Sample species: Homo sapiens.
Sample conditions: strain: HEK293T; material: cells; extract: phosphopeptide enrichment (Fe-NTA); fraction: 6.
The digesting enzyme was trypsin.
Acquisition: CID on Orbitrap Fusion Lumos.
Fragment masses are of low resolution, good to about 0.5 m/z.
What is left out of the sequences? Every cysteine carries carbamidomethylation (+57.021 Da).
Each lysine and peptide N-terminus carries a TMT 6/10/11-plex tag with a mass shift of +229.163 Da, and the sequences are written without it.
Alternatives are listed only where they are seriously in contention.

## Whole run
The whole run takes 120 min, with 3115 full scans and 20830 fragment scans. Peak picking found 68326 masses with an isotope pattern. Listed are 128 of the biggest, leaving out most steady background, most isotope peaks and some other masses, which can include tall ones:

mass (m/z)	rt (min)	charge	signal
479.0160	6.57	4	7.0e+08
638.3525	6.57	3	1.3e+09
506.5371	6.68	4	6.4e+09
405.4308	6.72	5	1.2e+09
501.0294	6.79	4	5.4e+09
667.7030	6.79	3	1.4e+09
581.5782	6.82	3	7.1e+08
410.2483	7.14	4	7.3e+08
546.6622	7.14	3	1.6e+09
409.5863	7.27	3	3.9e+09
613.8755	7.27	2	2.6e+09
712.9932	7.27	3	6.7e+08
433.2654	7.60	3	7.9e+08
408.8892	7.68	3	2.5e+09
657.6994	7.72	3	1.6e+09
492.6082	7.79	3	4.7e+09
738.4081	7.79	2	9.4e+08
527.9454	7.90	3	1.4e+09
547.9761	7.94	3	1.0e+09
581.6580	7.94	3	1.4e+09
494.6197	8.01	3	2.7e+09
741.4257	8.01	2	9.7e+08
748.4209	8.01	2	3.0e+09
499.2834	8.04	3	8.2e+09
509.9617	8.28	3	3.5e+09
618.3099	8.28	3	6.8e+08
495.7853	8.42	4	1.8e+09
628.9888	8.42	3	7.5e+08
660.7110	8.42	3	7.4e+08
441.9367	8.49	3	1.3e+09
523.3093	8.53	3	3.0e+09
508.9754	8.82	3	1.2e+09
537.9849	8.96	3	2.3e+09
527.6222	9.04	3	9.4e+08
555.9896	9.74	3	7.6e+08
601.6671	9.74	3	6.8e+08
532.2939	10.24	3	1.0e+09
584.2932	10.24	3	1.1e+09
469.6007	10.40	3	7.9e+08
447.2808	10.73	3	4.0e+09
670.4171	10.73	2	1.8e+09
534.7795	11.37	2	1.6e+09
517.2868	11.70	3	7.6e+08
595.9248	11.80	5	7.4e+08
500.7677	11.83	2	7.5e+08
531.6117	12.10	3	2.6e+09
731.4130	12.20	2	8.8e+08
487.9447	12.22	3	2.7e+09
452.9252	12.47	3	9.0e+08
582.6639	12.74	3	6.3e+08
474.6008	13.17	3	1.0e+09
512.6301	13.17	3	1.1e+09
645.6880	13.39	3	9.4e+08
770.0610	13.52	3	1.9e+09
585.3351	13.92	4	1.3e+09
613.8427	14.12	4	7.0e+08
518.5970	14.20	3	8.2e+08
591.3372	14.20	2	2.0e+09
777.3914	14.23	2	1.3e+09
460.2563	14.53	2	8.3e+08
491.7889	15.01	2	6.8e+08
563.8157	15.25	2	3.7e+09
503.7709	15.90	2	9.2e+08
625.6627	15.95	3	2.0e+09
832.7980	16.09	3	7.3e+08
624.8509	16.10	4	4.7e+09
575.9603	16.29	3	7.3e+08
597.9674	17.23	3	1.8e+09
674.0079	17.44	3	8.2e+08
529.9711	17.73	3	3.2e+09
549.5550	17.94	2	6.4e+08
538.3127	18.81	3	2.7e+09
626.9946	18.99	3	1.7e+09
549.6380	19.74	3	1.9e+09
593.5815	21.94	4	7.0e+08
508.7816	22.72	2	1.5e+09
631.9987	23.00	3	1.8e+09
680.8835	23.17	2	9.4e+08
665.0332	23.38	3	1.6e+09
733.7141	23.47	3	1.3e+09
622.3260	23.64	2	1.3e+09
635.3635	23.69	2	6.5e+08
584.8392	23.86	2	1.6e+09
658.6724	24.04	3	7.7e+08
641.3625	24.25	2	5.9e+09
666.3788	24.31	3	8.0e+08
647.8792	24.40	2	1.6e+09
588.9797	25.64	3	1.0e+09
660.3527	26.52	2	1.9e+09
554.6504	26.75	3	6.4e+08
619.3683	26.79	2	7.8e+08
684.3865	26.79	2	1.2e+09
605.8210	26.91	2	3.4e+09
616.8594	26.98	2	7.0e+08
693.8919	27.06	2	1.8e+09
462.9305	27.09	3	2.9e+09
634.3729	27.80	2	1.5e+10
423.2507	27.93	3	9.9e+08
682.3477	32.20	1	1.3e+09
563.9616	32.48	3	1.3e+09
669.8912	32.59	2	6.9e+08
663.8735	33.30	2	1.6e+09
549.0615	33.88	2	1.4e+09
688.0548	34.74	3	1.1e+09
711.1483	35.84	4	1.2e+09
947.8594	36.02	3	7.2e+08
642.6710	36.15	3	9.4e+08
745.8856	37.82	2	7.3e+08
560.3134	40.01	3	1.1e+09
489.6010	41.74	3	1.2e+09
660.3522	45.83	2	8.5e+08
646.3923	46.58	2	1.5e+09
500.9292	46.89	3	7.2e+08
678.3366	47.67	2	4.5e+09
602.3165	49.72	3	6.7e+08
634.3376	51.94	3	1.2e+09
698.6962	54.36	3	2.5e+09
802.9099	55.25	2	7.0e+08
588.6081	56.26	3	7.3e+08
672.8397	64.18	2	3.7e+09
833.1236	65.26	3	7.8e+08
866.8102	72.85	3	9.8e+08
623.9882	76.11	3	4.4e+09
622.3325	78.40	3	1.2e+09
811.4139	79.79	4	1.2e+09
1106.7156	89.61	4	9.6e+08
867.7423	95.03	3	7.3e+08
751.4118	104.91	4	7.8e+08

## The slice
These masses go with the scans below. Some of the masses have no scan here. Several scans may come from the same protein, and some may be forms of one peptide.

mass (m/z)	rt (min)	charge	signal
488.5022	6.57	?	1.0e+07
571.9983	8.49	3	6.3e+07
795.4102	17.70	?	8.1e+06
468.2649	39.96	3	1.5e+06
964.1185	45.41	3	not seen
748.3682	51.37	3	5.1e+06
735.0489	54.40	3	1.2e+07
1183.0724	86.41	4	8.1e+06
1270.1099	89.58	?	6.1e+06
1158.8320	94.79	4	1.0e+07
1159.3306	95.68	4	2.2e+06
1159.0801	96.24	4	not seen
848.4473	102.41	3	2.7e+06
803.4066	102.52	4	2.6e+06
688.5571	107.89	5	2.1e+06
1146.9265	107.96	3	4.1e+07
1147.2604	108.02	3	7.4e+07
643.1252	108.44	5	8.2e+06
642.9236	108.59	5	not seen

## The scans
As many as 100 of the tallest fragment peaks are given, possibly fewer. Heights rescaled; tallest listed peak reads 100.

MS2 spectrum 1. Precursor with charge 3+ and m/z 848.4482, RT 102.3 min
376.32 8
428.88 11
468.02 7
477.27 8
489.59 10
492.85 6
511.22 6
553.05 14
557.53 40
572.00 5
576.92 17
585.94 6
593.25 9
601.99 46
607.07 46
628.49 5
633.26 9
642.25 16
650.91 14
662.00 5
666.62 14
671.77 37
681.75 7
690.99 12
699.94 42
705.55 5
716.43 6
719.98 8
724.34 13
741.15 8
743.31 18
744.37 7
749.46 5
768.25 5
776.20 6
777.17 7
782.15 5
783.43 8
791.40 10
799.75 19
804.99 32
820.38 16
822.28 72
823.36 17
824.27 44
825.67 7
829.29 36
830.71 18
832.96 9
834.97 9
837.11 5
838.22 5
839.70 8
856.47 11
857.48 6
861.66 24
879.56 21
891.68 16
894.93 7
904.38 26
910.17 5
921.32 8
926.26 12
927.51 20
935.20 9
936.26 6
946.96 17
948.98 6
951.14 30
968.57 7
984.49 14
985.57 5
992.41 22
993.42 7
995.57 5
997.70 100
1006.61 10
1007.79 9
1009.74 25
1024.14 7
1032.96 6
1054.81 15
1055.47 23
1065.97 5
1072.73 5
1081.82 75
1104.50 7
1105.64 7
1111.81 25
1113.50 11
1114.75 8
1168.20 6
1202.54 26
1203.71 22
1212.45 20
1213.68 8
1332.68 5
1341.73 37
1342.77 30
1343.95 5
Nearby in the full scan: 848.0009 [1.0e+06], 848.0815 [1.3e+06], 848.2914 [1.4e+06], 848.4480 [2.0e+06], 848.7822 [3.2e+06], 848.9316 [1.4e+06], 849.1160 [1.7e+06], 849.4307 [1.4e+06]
Peak assignments: 553.05 y11-H3PO4²⁺ or y10²⁺ | 601.99 y11²⁺ | 671.77 b10²⁺ | 719.98 b11²⁺ | 724.34 y7-H3PO4 | 743.31 b5 | 744.37 b5+i | 804.99 b13²⁺ | 822.28 y7 | 823.36 y7+i | 856.47 b6 | 857.48 b6+i | 861.66 b14²⁺ | 910.17 b15²⁺ | 984.49 b7 | 985.57 b7+i | 992.41 y9 | 993.42 y9+i | 1009.74 b17²⁺ | 1104.50 y11-H3PO4 | 1105.64 y10 | 1202.54 y11 | 1203.71 y11+i | 1332.68 y13-H3PO4 | 1341.73 b10 | 1342.77 b10+i
Match: ALSLELQEVEPLGLPQAS[+79.9663]PSR
Estimated probability: 85%
Lower-ranked matches: ALSLELQEVEPLGLPQASPS[+79.9663]R - 15%
The peaks do not settle the modification site.
From: Enhancer of mRNA-decapping protein 4 (EDC4, Q6P2E9)

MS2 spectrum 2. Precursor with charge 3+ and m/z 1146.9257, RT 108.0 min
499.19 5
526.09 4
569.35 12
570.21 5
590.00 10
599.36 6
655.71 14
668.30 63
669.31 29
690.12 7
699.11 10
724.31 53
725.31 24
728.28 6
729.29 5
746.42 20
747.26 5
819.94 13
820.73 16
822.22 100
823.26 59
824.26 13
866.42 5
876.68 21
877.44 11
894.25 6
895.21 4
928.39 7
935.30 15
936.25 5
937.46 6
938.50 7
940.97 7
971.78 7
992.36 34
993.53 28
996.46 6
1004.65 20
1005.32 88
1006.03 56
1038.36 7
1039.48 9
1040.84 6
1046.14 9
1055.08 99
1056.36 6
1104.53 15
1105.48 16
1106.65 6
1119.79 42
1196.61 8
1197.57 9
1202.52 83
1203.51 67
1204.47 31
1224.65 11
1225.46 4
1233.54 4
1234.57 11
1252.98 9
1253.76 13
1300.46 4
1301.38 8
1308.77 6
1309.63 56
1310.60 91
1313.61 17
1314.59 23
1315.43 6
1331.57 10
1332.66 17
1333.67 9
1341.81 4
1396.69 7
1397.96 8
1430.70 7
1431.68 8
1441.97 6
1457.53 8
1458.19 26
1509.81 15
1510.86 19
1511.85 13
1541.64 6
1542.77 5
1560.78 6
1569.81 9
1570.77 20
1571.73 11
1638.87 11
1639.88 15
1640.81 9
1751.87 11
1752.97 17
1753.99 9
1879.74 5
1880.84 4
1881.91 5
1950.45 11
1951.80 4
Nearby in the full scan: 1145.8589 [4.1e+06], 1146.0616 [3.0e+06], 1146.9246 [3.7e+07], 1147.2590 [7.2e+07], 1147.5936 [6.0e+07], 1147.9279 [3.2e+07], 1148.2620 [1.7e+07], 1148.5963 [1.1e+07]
Relative to scan 1, this peptide measures about 895.43 Da heavier. Recurring here: that scan's y7, y9, y10 and y11. Moved by the same mass, divided by the ion's charge: that scan's b5 to 1638.87 (b15 here), b6 to 1751.87 (b16 here), b13²⁺ to 1252.98 (b23²⁺ here).
Peak assignments: 499.19 y5-H3PO4 | 526.09 y4 | 569.35 b4 | 570.21 b4+i | 668.30 b5 | 669.31 b5+i | 724.31 y7-H3PO4 | 819.94 b15²⁺ | 822.22 y7 | 823.26 y7+i | 866.42 b7 | 876.68 b16²⁺ | 894.25 y9-H3PO4 | 895.21 y9-H3PO4+i | 935.30 y8 | 936.25 y8+i | 937.46 b8 | 992.36 y9 | 1005.32 b18²⁺ | 1038.36 b9 | 1104.53 y11-H3PO4 | 1105.48 y10 | 1106.65 y10+i | 1196.61 b11 | 1202.52 y11 | 1203.51 y11+i | 1224.65 b22²⁺ | 1233.54 y12-H3PO4 | 1252.98 b23²⁺ | 1309.63 b12 | 1313.61 y12-H2O | 1314.59 y12-NH3 | 1315.43 y12-NH3+i | 1331.57 y12 | 1332.66 y13-H3PO4 | 1333.67 y13-H3PO4+i | 1396.69 b13 | 1430.70 y13 | 1509.81 b14 | 1541.64 y14-H2O | 1542.77 y14-H2O+i | 1638.87 b15 | 1751.87 b16
Match: GPGQVPTATSALSLELQEVEPLGLPQAS[+79.9663]PSR
Estimated probability: 75%
Lower-ranked matches: GPGQVPTATSALSLELQEVEPLGLPQASPS[+79.9663]R - 20%
The peaks do not settle the modification site.
From: Enhancer of mRNA-decapping protein 4 (EDC4, Q6P2E9)

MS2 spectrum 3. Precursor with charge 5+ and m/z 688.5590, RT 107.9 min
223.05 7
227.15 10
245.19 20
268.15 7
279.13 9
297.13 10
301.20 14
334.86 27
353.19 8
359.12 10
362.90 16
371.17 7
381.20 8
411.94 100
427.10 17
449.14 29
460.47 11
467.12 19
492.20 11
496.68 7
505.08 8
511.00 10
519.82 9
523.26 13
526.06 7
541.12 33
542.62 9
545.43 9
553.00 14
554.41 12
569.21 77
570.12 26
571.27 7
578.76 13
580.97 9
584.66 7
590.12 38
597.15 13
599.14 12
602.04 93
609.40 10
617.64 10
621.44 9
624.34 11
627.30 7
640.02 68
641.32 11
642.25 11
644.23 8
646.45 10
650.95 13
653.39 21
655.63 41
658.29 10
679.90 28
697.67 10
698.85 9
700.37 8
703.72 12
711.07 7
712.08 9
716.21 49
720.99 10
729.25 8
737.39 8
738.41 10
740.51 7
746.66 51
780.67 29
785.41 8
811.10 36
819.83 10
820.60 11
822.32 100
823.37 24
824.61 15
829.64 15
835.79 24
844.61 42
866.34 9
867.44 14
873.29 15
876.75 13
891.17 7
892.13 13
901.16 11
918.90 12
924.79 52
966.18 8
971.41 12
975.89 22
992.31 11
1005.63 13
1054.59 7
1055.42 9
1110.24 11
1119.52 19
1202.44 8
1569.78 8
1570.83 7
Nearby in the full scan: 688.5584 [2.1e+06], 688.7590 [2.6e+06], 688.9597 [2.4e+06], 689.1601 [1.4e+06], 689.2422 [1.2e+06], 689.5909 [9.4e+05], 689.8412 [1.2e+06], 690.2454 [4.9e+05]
Relative to scan 1, the neutral mass is about 895.44 Da heavier. The peaks in common include scan 1's y7, y9, y11 and y11²⁺.
Peak assignments: 245.19 y2-NH3 | 359.12 y3 | 411.94 y7²⁺ | 496.68 y9²⁺ | 526.06 y4 | 569.21 b4 | 570.12 b4+i | 597.15 y5 | 602.04 y11²⁺ | 627.30 y6-H3PO4 | 655.63 b12²⁺ | 716.21 y13²⁺ | 780.67 y14²⁺ | 811.10 b15-H2O²⁺ | 819.83 b15²⁺ | 822.32 y7 | 823.37 y7+i | 844.61 y15²⁺ | 866.34 b7 | 876.75 b16²⁺ | 901.16 y16²⁺ | 992.31 y9 | 1054.59 b19²⁺ | 1110.24 b20-H2O²⁺ | 1202.44 y11
Match: GPGQVPTATSALSLELQEVEPLGLPQAS[+79.9663]PSR
Estimated probability: 95%
Lower-ranked matches: none found
From: Enhancer of mRNA-decapping protein 4 (EDC4, Q6P2E9)

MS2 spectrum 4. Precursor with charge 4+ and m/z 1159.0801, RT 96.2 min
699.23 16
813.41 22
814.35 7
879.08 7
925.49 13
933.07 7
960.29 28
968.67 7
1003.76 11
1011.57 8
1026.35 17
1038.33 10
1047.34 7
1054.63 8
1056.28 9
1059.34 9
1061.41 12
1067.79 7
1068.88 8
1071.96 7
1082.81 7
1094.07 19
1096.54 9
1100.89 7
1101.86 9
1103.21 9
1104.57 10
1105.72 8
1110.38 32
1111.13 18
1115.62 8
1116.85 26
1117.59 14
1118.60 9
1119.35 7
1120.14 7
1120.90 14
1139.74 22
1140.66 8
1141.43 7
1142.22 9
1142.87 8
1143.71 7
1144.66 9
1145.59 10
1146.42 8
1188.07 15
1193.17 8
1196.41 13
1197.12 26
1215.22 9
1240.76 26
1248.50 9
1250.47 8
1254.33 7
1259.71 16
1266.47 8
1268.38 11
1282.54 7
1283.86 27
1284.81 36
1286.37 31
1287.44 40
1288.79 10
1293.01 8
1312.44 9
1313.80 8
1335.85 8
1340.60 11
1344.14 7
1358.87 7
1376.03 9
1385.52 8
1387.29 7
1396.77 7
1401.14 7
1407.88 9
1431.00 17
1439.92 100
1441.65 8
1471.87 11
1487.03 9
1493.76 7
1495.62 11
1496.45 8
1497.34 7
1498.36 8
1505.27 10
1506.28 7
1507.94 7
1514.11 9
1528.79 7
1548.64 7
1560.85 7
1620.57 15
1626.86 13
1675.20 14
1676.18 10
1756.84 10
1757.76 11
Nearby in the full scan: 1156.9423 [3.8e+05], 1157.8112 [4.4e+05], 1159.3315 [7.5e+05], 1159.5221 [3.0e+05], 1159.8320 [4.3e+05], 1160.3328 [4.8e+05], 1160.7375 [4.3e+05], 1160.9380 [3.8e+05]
Peak assignments: 925.49 y15²⁺ or b7-H2O | 1054.63 y17²⁺ | 1071.96 b19-H3PO4²⁺ | 1115.62 b20-H3PO4²⁺ | 1197.12 y20²⁺ | 1240.76 y21²⁺ | 1340.60 y23²⁺ | 1396.77 y11 | 1439.92 y25²⁺ | 1495.62 b12 or y12 | 1505.27 y26²⁺ | 1675.20 y29²⁺
Match: S[+79.9663]SSPTSSLTQPIEMPTLSSSPTEERPTVGPGQQDN[+0.9840]PLLK
Estimated probability: 15%
Lower-ranked matches: SSS[+79.9663]PTSSLTQPIEMPTLSSSPTEERPTVGPGQQDNPLLK as its M+1 isotope - 10%; S[+79.9663]SSPTSSLTQPIEMPTLSSSPTEERPTVGPGQ[+0.9840]QDNPLLK - 10%; S[+79.9663]SSPTSSLTQPIEMPTLSSSPTEERPTVGPGQQ[+0.9840]DNPLLK - 5%; anything else - 60%
From: Lysine-specific demethylase 3B (KDM3B, Q7LBC6), if the peptide is right

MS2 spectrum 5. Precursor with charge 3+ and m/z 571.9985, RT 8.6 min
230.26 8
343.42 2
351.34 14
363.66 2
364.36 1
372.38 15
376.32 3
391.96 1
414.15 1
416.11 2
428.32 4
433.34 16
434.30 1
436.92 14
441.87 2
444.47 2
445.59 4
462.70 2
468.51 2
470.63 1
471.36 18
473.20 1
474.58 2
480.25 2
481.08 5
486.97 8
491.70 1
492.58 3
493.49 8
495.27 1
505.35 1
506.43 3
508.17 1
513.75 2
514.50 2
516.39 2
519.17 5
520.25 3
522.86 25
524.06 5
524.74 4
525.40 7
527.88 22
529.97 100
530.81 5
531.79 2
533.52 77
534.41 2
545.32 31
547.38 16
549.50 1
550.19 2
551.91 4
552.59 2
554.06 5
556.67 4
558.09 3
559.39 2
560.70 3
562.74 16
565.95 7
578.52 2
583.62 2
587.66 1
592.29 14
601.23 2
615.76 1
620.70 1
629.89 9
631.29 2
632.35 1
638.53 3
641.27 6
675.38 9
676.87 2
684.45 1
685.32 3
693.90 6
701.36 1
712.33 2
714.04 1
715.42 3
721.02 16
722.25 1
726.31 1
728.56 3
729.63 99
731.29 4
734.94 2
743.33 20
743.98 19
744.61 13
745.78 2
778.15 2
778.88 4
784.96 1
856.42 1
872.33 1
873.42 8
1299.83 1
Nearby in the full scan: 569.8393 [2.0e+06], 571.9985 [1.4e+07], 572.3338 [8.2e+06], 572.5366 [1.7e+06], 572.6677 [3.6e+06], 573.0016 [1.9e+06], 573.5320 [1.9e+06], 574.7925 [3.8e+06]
Peak assignments: 372.38 b2²⁺ | 376.32 y1 | 433.34 y2 | 434.30 y2+i | 436.92 b3²⁺ | 471.36 b4-H3PO4²⁺ | 527.88 b5-H3PO4²⁺ | 545.32 y3-NH3 | 559.39 a1 | 592.29 b6-H3PO4²⁺ | 675.38 y4 | 715.42 a2 | 743.33 b2 | 744.61 y5-H3PO4 | 745.78 y5-H3PO4+i | 873.42 y6-H3PO4
Match: KRES[+79.9663]IEGK
Estimated probability: 90%
Lower-ranked matches: none found
From: Lysine-specific demethylase 3B (KDM3B, Q7LBC6)

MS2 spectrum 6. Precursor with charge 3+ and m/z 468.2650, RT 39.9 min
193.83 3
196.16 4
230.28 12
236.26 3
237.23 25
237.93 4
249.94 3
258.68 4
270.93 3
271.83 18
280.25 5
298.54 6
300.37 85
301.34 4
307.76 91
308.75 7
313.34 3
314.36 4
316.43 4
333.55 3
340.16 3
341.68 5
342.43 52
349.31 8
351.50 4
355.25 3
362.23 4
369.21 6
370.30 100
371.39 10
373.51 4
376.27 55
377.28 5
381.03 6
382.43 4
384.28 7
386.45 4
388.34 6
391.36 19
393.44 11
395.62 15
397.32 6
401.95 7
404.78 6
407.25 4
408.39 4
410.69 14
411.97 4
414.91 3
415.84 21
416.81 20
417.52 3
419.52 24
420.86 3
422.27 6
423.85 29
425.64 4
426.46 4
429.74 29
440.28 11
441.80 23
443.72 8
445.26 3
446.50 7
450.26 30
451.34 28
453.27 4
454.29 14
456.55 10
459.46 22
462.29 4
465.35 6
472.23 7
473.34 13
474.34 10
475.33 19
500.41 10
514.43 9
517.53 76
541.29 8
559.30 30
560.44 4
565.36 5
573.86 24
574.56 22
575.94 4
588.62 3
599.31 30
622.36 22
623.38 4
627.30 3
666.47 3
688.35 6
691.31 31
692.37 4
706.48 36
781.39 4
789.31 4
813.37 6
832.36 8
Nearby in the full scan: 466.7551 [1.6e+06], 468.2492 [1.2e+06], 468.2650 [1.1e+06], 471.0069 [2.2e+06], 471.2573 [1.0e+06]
Peak assignments: 307.76 b3²⁺ | 342.43 b4-H3PO4²⁺ | 376.27 y1 | 377.28 y1+i | 391.36 b4²⁺ | 395.62 y4²⁺ | 415.84 b5-H3PO4²⁺ | 475.33 y2 | 514.43 b6²⁺ | 622.36 y3 | 623.38 y3+i | 781.39 b4 | 789.31 y4
Match: RIDS[+79.9663]FVK
Estimated probability: 99%
Lower-ranked matches: none found
From: Inactive rhomboid protein 1 (RHBDF1, Q96CC6)

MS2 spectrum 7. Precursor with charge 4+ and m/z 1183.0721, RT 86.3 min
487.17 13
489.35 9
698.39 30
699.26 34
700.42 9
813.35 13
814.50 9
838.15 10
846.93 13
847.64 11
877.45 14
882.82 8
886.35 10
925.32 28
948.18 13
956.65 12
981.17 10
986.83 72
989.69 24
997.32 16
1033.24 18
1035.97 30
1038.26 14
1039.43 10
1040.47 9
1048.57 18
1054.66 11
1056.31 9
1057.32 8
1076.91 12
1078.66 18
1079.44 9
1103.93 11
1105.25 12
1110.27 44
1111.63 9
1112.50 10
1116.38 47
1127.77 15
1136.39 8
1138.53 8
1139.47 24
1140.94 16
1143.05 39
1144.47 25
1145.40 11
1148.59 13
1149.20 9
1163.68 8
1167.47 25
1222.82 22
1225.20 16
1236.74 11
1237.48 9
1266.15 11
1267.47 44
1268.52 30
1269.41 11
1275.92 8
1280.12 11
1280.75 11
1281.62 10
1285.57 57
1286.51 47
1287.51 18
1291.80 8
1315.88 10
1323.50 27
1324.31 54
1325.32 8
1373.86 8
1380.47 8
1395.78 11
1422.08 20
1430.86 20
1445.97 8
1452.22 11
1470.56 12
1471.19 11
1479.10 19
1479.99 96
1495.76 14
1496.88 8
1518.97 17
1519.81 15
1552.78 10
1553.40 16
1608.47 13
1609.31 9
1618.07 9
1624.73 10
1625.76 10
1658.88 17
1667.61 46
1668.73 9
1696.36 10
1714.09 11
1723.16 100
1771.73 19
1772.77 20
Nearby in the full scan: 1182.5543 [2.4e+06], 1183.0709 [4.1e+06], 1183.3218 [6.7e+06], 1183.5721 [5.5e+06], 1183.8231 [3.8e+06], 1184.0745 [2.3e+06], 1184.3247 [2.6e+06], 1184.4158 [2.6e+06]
Peak assignments: 489.35 y2 | 698.39 y11²⁺ | 699.26 y4 | 700.42 y4+i | 925.32 b7-H2O or y15²⁺ | 986.83 y25³⁺ | 989.69 y16²⁺ | 1035.97 y26³⁺ | 1116.38 y28³⁺ | 1139.47 b9-H2O | 1163.68 b20-H3PO4²⁺ | 1236.74 y20²⁺ | 1280.12 y21²⁺ | 1285.57 b10 | 1286.51 b10+i | 1323.50 y22²⁺ | 1380.47 y23²⁺ | 1395.78 y11 | 1430.86 y24²⁺ | 1479.10 y25²⁺ | 1495.76 b12 | 1496.88 b12+i | 1518.97 b25²⁺ | 1552.78 y26²⁺ | 1624.73 b13 | 1625.76 b13+i | 1667.61 b28²⁺ | 1771.73 b14
Match: SSS[+79.9663]PTSSLTQPIEM[+15.9949]PTLSSS[+79.9663]PTEERPTVGPGQQDNPLLK as its M+1 isotope
Estimated probability: 40%
Lower-ranked matches: SS[+79.9663]SPTSSLTQPIEM[+15.9949]PTLSSS[+79.9663]PTEERPTVGPGQQDNPLLK as its M+1 isotope - 10%; SSS[+79.9663]PTSSLTQPIEM[+15.9949]PTLSS[+79.9663]SPTEERPTVGPGQQDNPLLK as its M+1 isotope - 5%; SSSPTS[+79.9663]SLTQPIEM[+15.9949]PTLSSS[+79.9663]PTEERPTVGPGQQDNPLLK as its M+1 isotope - 5%; anything else - 40%
The peaks do not settle the modification site.
From: Lysine-specific demethylase 3B (KDM3B, Q7LBC6), if the peptide is right

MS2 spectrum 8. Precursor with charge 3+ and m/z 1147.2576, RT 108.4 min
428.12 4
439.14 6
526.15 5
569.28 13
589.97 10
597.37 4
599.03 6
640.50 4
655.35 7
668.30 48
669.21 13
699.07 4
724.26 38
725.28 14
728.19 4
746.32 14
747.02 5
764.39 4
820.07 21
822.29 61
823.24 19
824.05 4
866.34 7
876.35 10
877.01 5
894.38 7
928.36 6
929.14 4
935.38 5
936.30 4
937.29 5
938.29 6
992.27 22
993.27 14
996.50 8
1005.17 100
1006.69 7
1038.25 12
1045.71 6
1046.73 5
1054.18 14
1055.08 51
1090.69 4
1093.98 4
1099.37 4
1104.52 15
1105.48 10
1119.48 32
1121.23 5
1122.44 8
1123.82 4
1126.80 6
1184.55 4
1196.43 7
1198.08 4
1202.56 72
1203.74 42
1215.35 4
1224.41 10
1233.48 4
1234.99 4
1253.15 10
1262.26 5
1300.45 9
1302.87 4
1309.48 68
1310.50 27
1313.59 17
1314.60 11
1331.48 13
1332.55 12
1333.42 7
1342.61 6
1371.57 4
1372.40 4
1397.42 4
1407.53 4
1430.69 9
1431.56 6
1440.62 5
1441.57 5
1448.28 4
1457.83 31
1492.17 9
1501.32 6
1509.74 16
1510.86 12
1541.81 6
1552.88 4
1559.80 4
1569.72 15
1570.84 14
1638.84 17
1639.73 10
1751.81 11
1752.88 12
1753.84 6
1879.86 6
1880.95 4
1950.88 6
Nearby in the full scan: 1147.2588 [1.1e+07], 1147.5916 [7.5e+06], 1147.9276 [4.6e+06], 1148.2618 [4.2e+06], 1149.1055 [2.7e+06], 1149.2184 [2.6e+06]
Against scan 3, this peptide measures about 0.99 Da heavier. Shared peaks include scan 3's b7, b15²⁺, b16²⁺, b19²⁺, y4, y7, y9 and y11.
Peak assignments: 428.12 y4-H3PO4 | 439.14 y3 | 526.15 y4 | 569.28 b4 | 668.30 b5 | 669.21 b5+i | 724.26 y7-H3PO4 | 820.07 b15²⁺ | 822.29 y7 | 823.24 y7+i | 866.34 b7 | 876.35 b16²⁺ | 894.38 y9-H3PO4 | 935.38 y8 | 937.29 b8 | 992.27 y9 | 993.27 y9+i | 996.50 b18-H2O²⁺ | 1005.17 b18²⁺ | 1038.25 b9 | 1055.08 b19²⁺ | 1104.52 y11-H3PO4 | 1119.48 b20²⁺ | 1122.44 y20²⁺ | 1184.55 y11-H2O | 1196.43 b11 | 1202.56 y11 | 1203.74 y11+i | 1224.41 b22²⁺ | 1233.48 y12-H3PO4 | 1253.15 b23²⁺ | 1309.48 b24²⁺ or b12 | 1313.59 y12-H2O | 1314.60 y12-H2O+i | 1331.48 y12 | 1430.69 y13 | 1431.56 y13+i | 1457.83 b27²⁺ | 1501.32 b28²⁺ | 1509.74 b14 | 1510.86 b14+i | 1559.80 y14 | 1638.84 b15 | 1639.73 b15+i | 1751.81 b16 | 1752.88 b16+i
Match: GPGQVPTATSALSLELQ[+0.9840]EVEPLGLPQASPS[+79.9663]R
Estimated probability: 80%
Lower-ranked matches: anything else - 20%
From: Enhancer of mRNA-decapping protein 4 (EDC4, Q6P2E9), if the peptide is right

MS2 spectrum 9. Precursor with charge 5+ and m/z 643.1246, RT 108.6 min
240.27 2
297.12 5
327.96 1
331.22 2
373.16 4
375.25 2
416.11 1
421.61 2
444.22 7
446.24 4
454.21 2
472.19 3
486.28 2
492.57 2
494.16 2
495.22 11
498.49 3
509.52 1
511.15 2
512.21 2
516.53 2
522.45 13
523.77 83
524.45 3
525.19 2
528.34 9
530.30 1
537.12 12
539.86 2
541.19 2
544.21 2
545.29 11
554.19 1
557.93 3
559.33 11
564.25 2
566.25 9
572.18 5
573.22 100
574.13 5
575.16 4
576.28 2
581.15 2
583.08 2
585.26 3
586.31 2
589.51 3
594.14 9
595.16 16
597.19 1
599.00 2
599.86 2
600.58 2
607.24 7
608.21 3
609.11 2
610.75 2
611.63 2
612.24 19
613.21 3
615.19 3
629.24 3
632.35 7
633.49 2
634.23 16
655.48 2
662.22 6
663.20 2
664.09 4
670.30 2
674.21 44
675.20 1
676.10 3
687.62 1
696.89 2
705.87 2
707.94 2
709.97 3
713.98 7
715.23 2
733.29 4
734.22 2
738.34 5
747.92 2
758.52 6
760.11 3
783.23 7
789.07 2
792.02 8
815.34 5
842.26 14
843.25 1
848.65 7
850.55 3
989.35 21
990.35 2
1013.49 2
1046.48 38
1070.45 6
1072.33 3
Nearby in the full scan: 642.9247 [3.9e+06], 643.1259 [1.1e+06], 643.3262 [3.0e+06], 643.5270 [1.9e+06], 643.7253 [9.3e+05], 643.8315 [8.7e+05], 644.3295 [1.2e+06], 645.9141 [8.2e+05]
Peak assignments: 375.25 y3 | 446.24 y4 | 537.12 y10²⁺ | 758.52 y14²⁺ | 792.02 b13²⁺ | 850.55 y16²⁺ | 1013.49 b17²⁺
Match: TRS[+79.9663]PDVISSASTALSQDIPEIASEALSR as its M+1 isotope
Estimated probability: 20%
Lower-ranked matches: TRSPDVIS[+79.9663]SASTALSQDIPEIASEALSR as its M+1 isotope - 20%; TRSPDVISS[+79.9663]ASTALSQDIPEIASEALSR as its M+1 isotope - 15%; TRSPDVISSAS[+79.9663]TALSQDIPEIASEALSR as its M+1 isotope - 10%; anything else - 35%
The peaks do not settle the modification site.
From: Enhancer of mRNA-decapping protein 4 (EDC4, Q6P2E9), if the peptide is right

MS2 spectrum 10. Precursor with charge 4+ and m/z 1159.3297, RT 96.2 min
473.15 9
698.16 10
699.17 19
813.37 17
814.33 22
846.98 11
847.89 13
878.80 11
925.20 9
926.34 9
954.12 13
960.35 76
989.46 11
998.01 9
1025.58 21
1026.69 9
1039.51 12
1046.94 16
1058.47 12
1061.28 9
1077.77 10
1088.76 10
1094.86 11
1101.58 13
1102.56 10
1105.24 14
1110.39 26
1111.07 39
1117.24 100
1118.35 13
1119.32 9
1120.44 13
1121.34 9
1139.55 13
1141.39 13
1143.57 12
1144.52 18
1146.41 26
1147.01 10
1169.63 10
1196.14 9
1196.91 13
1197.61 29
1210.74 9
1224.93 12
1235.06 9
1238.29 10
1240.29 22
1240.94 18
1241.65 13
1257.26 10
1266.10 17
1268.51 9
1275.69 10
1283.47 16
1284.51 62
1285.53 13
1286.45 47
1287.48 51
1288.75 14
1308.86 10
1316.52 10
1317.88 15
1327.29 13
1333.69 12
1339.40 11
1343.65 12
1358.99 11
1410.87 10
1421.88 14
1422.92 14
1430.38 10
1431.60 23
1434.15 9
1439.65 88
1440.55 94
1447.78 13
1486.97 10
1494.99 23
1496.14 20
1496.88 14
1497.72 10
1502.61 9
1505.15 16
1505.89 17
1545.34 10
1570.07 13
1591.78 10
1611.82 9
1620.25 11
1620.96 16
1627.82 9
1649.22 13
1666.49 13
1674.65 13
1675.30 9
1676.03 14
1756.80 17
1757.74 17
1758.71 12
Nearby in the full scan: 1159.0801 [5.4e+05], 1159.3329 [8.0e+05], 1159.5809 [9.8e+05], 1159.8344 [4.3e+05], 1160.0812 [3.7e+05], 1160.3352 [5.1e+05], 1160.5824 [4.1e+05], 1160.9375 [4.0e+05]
Peak assignments: 473.15 b3-H3PO4 | 1139.55 b9-H2O | 1196.91 y20²⁺ | 1240.29 y21²⁺ | 1241.65 y9 | 1268.51 b10-NH3 | 1284.51 b11-H3PO4 | 1343.65 b24-H3PO4²⁺ | 1421.88 b25-H3PO4²⁺ | 1439.65 y25²⁺ or y38³⁺ | 1494.99 y12 | 1496.14 y12+i | 1674.65 y29²⁺ | 1676.03 b31-H3PO4²⁺ or y14-NH3
Match: SSS[+79.9663]PTSSLTQPIEMPTLSSSPTEERPTVGPGQQDNPLLK as its M+2 isotope
Estimated probability: 45%
Lower-ranked matches: SS[+79.9663]SPTSSLTQPIEMPTLSSSPTEERPTVGPGQQDNPLLK as its M+2 isotope - 10%; SSSPTS[+79.9663]SLTQPIEMPTLSSSPTEERPTVGPGQQDNPLLK as its M+2 isotope - 10%; SSSPTSS[+79.9663]LTQPIEMPTLSSSPTEERPTVGPGQQDNPLLK as its M+2 isotope - 5%; anything else - 30%
The peaks do not settle the modification site.
From: Lysine-specific demethylase 3B (KDM3B, Q7LBC6), if the peptide is right

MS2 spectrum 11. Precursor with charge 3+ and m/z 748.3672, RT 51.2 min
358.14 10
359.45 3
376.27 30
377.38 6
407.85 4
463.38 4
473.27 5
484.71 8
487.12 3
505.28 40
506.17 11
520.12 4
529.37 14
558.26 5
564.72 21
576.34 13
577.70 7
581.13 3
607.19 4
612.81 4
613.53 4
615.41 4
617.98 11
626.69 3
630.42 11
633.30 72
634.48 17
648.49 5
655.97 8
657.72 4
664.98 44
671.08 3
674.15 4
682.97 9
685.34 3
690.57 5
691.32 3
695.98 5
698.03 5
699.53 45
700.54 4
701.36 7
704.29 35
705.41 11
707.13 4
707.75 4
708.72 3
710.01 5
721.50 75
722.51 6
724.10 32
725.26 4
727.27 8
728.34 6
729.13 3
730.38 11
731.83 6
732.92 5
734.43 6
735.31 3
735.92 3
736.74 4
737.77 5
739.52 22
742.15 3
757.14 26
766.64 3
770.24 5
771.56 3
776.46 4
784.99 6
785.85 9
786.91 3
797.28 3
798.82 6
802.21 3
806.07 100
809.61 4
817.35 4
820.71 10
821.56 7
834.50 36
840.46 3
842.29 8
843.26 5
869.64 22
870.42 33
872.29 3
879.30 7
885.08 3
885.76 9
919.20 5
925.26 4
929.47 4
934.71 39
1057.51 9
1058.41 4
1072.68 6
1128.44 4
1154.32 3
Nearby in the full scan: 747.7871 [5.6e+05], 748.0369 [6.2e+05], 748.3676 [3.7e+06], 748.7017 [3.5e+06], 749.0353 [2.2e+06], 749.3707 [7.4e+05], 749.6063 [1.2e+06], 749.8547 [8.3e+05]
Peak assignments: 358.14 b1 | 376.27 y1 | 377.38 y1+i | 505.28 y2 | 506.17 y2+i | 529.37 b9²⁺ | 564.72 b10²⁺ | 576.34 y3 | 630.42 b11²⁺ | 633.30 y4 | 634.48 y4+i | 657.72 y11²⁺ | 664.98 b12-H3PO4²⁺ | 704.29 y5 | 705.41 y5+i | 721.50 b13-H3PO4²⁺ | 757.14 b14-H3PO4²⁺ | 785.85 b15-H3PO4²⁺ | 806.07 b14²⁺ | 817.35 y6 | 834.50 b15²⁺ | 842.29 b6 | 843.26 b6+i | 885.76 b17-H3PO4²⁺ or y16-H2O²⁺ | 929.47 b7 | 934.71 b17²⁺ | 1057.51 b9 | 1058.41 b9+i | 1128.44 b10
Match: QPMNAASGAAMS[+79.9663]LAGAEK
Estimated probability: 99%
Lower-ranked matches: none found
From: Amino acid transporter heavy chain SLC3A2 (SLC3A2, P08195)

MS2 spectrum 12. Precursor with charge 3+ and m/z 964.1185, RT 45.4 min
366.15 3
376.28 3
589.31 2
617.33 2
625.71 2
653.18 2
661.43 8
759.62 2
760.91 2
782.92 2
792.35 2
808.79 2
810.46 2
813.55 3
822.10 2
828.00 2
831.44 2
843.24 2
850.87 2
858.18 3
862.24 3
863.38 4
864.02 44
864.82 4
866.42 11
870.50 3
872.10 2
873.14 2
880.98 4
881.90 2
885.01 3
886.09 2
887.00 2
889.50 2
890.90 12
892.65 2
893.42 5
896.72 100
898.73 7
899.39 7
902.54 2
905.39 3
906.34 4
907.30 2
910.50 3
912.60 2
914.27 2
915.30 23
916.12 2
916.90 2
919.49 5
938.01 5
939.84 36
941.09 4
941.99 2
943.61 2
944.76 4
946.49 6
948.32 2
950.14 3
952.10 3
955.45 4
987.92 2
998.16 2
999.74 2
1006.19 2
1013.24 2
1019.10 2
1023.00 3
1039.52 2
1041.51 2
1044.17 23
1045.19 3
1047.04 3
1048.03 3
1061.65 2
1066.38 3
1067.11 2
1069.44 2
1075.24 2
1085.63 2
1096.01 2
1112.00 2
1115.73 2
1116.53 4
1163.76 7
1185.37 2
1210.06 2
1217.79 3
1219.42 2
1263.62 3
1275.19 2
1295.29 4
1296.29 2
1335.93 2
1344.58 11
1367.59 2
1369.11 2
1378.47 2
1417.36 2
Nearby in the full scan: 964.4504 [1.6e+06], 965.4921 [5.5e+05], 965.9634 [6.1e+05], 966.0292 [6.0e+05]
Peak assignments: no assignments
Match: no peptide assigned

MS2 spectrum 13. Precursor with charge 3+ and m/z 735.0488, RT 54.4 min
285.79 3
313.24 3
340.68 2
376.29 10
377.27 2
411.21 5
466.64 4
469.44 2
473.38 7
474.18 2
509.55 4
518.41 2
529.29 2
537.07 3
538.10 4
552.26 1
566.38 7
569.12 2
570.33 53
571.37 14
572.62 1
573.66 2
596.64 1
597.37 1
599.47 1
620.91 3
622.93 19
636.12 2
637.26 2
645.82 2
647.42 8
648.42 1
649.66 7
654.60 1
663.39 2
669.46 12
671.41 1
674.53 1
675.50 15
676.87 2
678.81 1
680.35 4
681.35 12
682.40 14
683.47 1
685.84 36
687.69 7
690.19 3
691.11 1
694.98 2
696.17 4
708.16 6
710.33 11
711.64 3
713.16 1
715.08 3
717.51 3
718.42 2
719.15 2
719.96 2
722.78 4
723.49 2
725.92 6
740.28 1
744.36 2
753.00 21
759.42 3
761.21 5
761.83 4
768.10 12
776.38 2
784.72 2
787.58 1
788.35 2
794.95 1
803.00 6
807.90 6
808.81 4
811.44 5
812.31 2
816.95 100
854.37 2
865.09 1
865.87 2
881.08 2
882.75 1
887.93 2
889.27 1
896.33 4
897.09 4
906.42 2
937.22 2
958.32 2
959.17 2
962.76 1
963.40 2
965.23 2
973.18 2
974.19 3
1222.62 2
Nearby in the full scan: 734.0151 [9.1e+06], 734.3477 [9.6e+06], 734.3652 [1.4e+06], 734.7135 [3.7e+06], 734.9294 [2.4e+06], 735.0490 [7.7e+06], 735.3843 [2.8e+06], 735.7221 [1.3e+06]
Peak assignments: 376.29 y1 | 377.27 y1+i | 411.21 b1 | 473.38 y2 | 474.18 y2+i | 566.38 b7²⁺ | 570.33 y3 | 571.37 y3+i | 622.93 b8²⁺ | 647.42 b9-H3PO4²⁺ | 681.35 y4-NH3 | 753.00 b10²⁺ | 768.10 b11-H3PO4²⁺ | 816.95 b11²⁺
Match: T[+79.9663]PENHENLFLQPPK as its M+1 isotope
Estimated probability: 99%
Lower-ranked matches: none found
From: Lysine-specific demethylase 3B (KDM3B, Q7LBC6)

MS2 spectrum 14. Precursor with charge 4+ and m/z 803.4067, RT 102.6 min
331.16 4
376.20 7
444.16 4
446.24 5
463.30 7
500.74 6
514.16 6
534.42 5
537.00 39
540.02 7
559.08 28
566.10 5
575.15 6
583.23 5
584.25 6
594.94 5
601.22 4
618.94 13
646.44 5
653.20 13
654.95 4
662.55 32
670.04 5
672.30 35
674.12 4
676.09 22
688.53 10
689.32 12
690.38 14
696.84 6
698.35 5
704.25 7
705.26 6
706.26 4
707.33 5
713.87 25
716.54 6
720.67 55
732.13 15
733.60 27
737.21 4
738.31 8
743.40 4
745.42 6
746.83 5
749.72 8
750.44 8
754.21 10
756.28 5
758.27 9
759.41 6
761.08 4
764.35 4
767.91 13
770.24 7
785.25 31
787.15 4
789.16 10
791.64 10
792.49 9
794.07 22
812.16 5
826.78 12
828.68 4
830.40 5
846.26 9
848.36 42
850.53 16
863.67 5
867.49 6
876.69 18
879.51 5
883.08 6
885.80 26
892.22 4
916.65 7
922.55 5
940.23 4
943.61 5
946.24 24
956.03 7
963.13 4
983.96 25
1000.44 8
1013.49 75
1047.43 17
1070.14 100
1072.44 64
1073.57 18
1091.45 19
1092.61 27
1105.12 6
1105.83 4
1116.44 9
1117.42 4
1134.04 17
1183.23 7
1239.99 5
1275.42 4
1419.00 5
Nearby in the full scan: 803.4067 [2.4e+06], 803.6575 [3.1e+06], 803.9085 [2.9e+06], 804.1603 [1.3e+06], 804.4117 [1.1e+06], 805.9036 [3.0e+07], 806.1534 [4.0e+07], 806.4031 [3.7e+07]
Peak assignments: 534.42 b8-H3PO4²⁺ | 537.00 y10²⁺ | 662.55 y6 | 716.54 y7-NH3 | 733.60 y7 | 828.68 y8-H2O | 850.53 y16²⁺ | 1013.49 b17²⁺ | 1070.14 b18²⁺ | 1072.44 y10 | 1073.57 y10+i | 1183.23 b20²⁺ | 1239.99 b21²⁺ | 1275.42 b22²⁺ | 1419.00 b25²⁺
Match: TRS[+79.9663]PDVISSASTALSQDIPEIASEALSR
Estimated probability: 45%
Lower-ranked matches: TRSPDVIS[+79.9663]SASTALSQDIPEIASEALSR - 40%; TRSPDVISSAS[+79.9663]TALSQDIPEIASEALSR - 5%
The peaks do not settle the modification site.
From: Enhancer of mRNA-decapping protein 4 (EDC4, Q6P2E9)

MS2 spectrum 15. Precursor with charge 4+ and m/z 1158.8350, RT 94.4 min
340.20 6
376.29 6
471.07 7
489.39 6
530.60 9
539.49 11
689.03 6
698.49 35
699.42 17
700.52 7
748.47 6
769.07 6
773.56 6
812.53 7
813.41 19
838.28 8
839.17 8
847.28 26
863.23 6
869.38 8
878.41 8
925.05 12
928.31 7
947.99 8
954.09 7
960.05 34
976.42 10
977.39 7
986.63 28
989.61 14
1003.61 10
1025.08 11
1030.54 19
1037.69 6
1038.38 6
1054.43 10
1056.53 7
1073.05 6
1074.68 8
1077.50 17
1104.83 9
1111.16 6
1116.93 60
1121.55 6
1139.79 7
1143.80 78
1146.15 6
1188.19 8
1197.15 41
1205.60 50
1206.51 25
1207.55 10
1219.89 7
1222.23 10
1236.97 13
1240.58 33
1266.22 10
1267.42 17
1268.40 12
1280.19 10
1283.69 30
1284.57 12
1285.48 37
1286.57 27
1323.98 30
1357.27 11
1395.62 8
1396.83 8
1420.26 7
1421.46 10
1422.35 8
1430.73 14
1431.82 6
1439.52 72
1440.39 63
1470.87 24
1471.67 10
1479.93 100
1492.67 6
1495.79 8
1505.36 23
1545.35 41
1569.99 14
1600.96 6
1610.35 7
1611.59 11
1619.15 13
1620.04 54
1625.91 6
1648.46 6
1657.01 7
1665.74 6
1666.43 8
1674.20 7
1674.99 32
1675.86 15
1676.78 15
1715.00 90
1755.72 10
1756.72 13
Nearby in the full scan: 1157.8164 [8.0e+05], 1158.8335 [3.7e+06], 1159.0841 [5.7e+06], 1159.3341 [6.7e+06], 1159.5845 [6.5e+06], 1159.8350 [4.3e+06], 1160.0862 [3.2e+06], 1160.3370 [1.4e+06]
Peak assignments: 489.39 y2 | 698.49 y11²⁺ | 813.41 y5 | 838.28 b6-H2O | 847.28 y14²⁺ | 925.05 y15²⁺ | 960.05 y25³⁺ | 989.61 y16²⁺ | 1003.61 y26³⁺ | 1104.83 y18²⁺ | 1116.93 y29³⁺ | 1240.58 y21²⁺ | 1283.69 y22²⁺ | 1285.48 b10 | 1286.57 b10+i | 1395.62 y11 | 1439.52 y25²⁺ or y38³⁺ | 1470.87 b25²⁺ | 1495.79 b12 | 1610.35 b28-H2O²⁺ | 1619.15 b28²⁺ | 1625.91 y28²⁺ | 1755.72 b14 | 1756.72 b14+i
Match: SSS[+79.9663]PTSSLTQPIEMPTLSSSPTEERPTVGPGQQDNPLLK
Estimated probability: 35%
Lower-ranked matches: SSSPTSSLTQPIEMPTLSSS[+79.9663]PTEERPTVGPGQQDNPLLK - 20%; SS[+79.9663]SPTSSLTQPIEMPTLSSSPTEERPTVGPGQQDNPLLK - 10%; SSSPTS[+79.9663]SLTQPIEMPTLSSSPTEERPTVGPGQQDNPLLK - 5%; anything else - 30%
The peaks do not settle the modification site.
From: Lysine-specific demethylase 3B (KDM3B, Q7LBC6), if the peptide is right

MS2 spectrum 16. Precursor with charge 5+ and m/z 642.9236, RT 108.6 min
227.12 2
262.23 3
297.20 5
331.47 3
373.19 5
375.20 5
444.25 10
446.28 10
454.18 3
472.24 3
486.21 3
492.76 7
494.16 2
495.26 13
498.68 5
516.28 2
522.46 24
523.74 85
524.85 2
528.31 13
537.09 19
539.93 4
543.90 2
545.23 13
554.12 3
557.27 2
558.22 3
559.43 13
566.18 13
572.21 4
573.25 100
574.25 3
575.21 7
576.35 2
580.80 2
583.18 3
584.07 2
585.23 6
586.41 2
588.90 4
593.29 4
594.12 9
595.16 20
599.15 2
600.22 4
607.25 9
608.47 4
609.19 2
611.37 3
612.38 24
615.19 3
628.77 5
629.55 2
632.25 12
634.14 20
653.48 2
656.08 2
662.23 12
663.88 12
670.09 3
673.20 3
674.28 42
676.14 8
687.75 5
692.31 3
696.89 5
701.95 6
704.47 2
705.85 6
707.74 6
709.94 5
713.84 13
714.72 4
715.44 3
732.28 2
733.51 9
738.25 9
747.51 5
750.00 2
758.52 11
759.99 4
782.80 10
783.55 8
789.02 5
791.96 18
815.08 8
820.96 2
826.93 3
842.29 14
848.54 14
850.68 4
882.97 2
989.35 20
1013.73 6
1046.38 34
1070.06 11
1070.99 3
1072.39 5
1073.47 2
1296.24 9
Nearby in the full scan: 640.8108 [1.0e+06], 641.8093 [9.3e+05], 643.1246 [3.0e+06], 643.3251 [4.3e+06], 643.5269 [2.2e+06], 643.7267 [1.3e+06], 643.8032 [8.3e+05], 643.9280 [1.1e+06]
Peak assignments: 262.23 y2 | 375.20 y3 | 446.28 y4 | 537.09 y10²⁺ | 575.21 y5 | 576.35 y5+i | 653.48 b4-H2O | 662.23 y6 | 733.51 y7 | 758.52 y14²⁺ | 791.96 b13²⁺ | 815.08 y15²⁺ | 848.54 b14²⁺ | 850.68 y16²⁺ | 1070.06 b18²⁺ or b19-H3PO4²⁺
Match: TRSPDVISSAS[+79.9663]TALSQDIPEIASEALSR
Estimated probability: 30%
Lower-ranked matches: TRSPDVIS[+79.9663]SASTALSQDIPEIASEALSR - 25%; TRS[+79.9663]PDVISSASTALSQDIPEIASEALSR - 15%; TRSPDVISS[+79.9663]ASTALSQDIPEIASEALSR - 15%
The peaks do not settle the modification site.
From: Enhancer of mRNA-decapping protein 4 (EDC4, Q6P2E9)

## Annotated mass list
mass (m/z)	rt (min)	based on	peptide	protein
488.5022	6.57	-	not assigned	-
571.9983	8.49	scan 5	KRES[+79.9663]IEGK	KDM3B
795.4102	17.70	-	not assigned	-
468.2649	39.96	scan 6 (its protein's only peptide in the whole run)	RIDS[+79.9663]FVK	RHBDF1 (rests on one peptide)
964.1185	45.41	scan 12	not assigned	-
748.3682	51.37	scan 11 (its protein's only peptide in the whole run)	QPMNAASGAAMS[+79.9663]LAGAEK	SLC3A2 (rests on one peptide)
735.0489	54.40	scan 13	T[+79.9663]PENHENLFLQPPK as its M+1 isotope	KDM3B
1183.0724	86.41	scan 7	SSS[+79.9663]PTSSLTQPIEM[+15.9949]PTLSSS[+79.9663]PTEERPTVGPGQQDNPLLK as its M+1 isotope (only a guess)	KDM3B, if the peptide is right
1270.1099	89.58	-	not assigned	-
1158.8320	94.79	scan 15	SSS[+79.9663]PTSSLTQPIEMPTLSSSPTEERPTVGPGQQDNPLLK (only a guess)	KDM3B, if the peptide is right
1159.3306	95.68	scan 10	SSS[+79.9663]PTSSLTQPIEMPTLSSSPTEERPTVGPGQQDNPLLK as its M+2 isotope (only a guess)	KDM3B, if the peptide is right
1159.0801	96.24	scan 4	S[+79.9663]SSPTSSLTQPIEMPTLSSSPTEERPTVGPGQQDN[+0.9840]PLLK (only a guess)	KDM3B, if the peptide is right
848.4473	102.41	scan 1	ALSLELQEVEPLGLPQAS[+79.9663]PSR (site uncertain)	EDC4
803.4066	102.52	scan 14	TRS[+79.9663]PDVISSASTALSQDIPEIASEALSR (site uncertain)	EDC4
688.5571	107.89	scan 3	GPGQVPTATSALSLELQEVEPLGLPQAS[+79.9663]PSR	EDC4
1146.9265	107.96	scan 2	GPGQVPTATSALSLELQEVEPLGLPQAS[+79.9663]PSR (site uncertain)	EDC4
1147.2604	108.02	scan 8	GPGQVPTATSALSLELQ[+0.9840]EVEPLGLPQASPS[+79.9663]R (uncertain)	EDC4, if the peptide is right
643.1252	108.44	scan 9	TRS[+79.9663]PDVISSASTALSQDIPEIASEALSR as its M+1 isotope (only a guess)	EDC4, if the peptide is right
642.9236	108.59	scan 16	TRSPDVISSAS[+79.9663]TALSQDIPEIASEALSR (site uncertain)	EDC4

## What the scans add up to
- Scans 1, 2, 3, 14 and 16: 3 peptides of Enhancer of mRNA-decapping protein 4 (EDC4, Q6P2E9). These scans cover residues 696-754 of its 1401 residues. Scans 8 and 9 may belong here too.
- Scans 5 and 13: 2 peptides of Lysine-specific demethylase 3B (KDM3B, Q7LBC6). These scans cover residues 275-282 and 614-627 of its 1761 residues. Scans 4, 7, 10 and 15 may belong here too.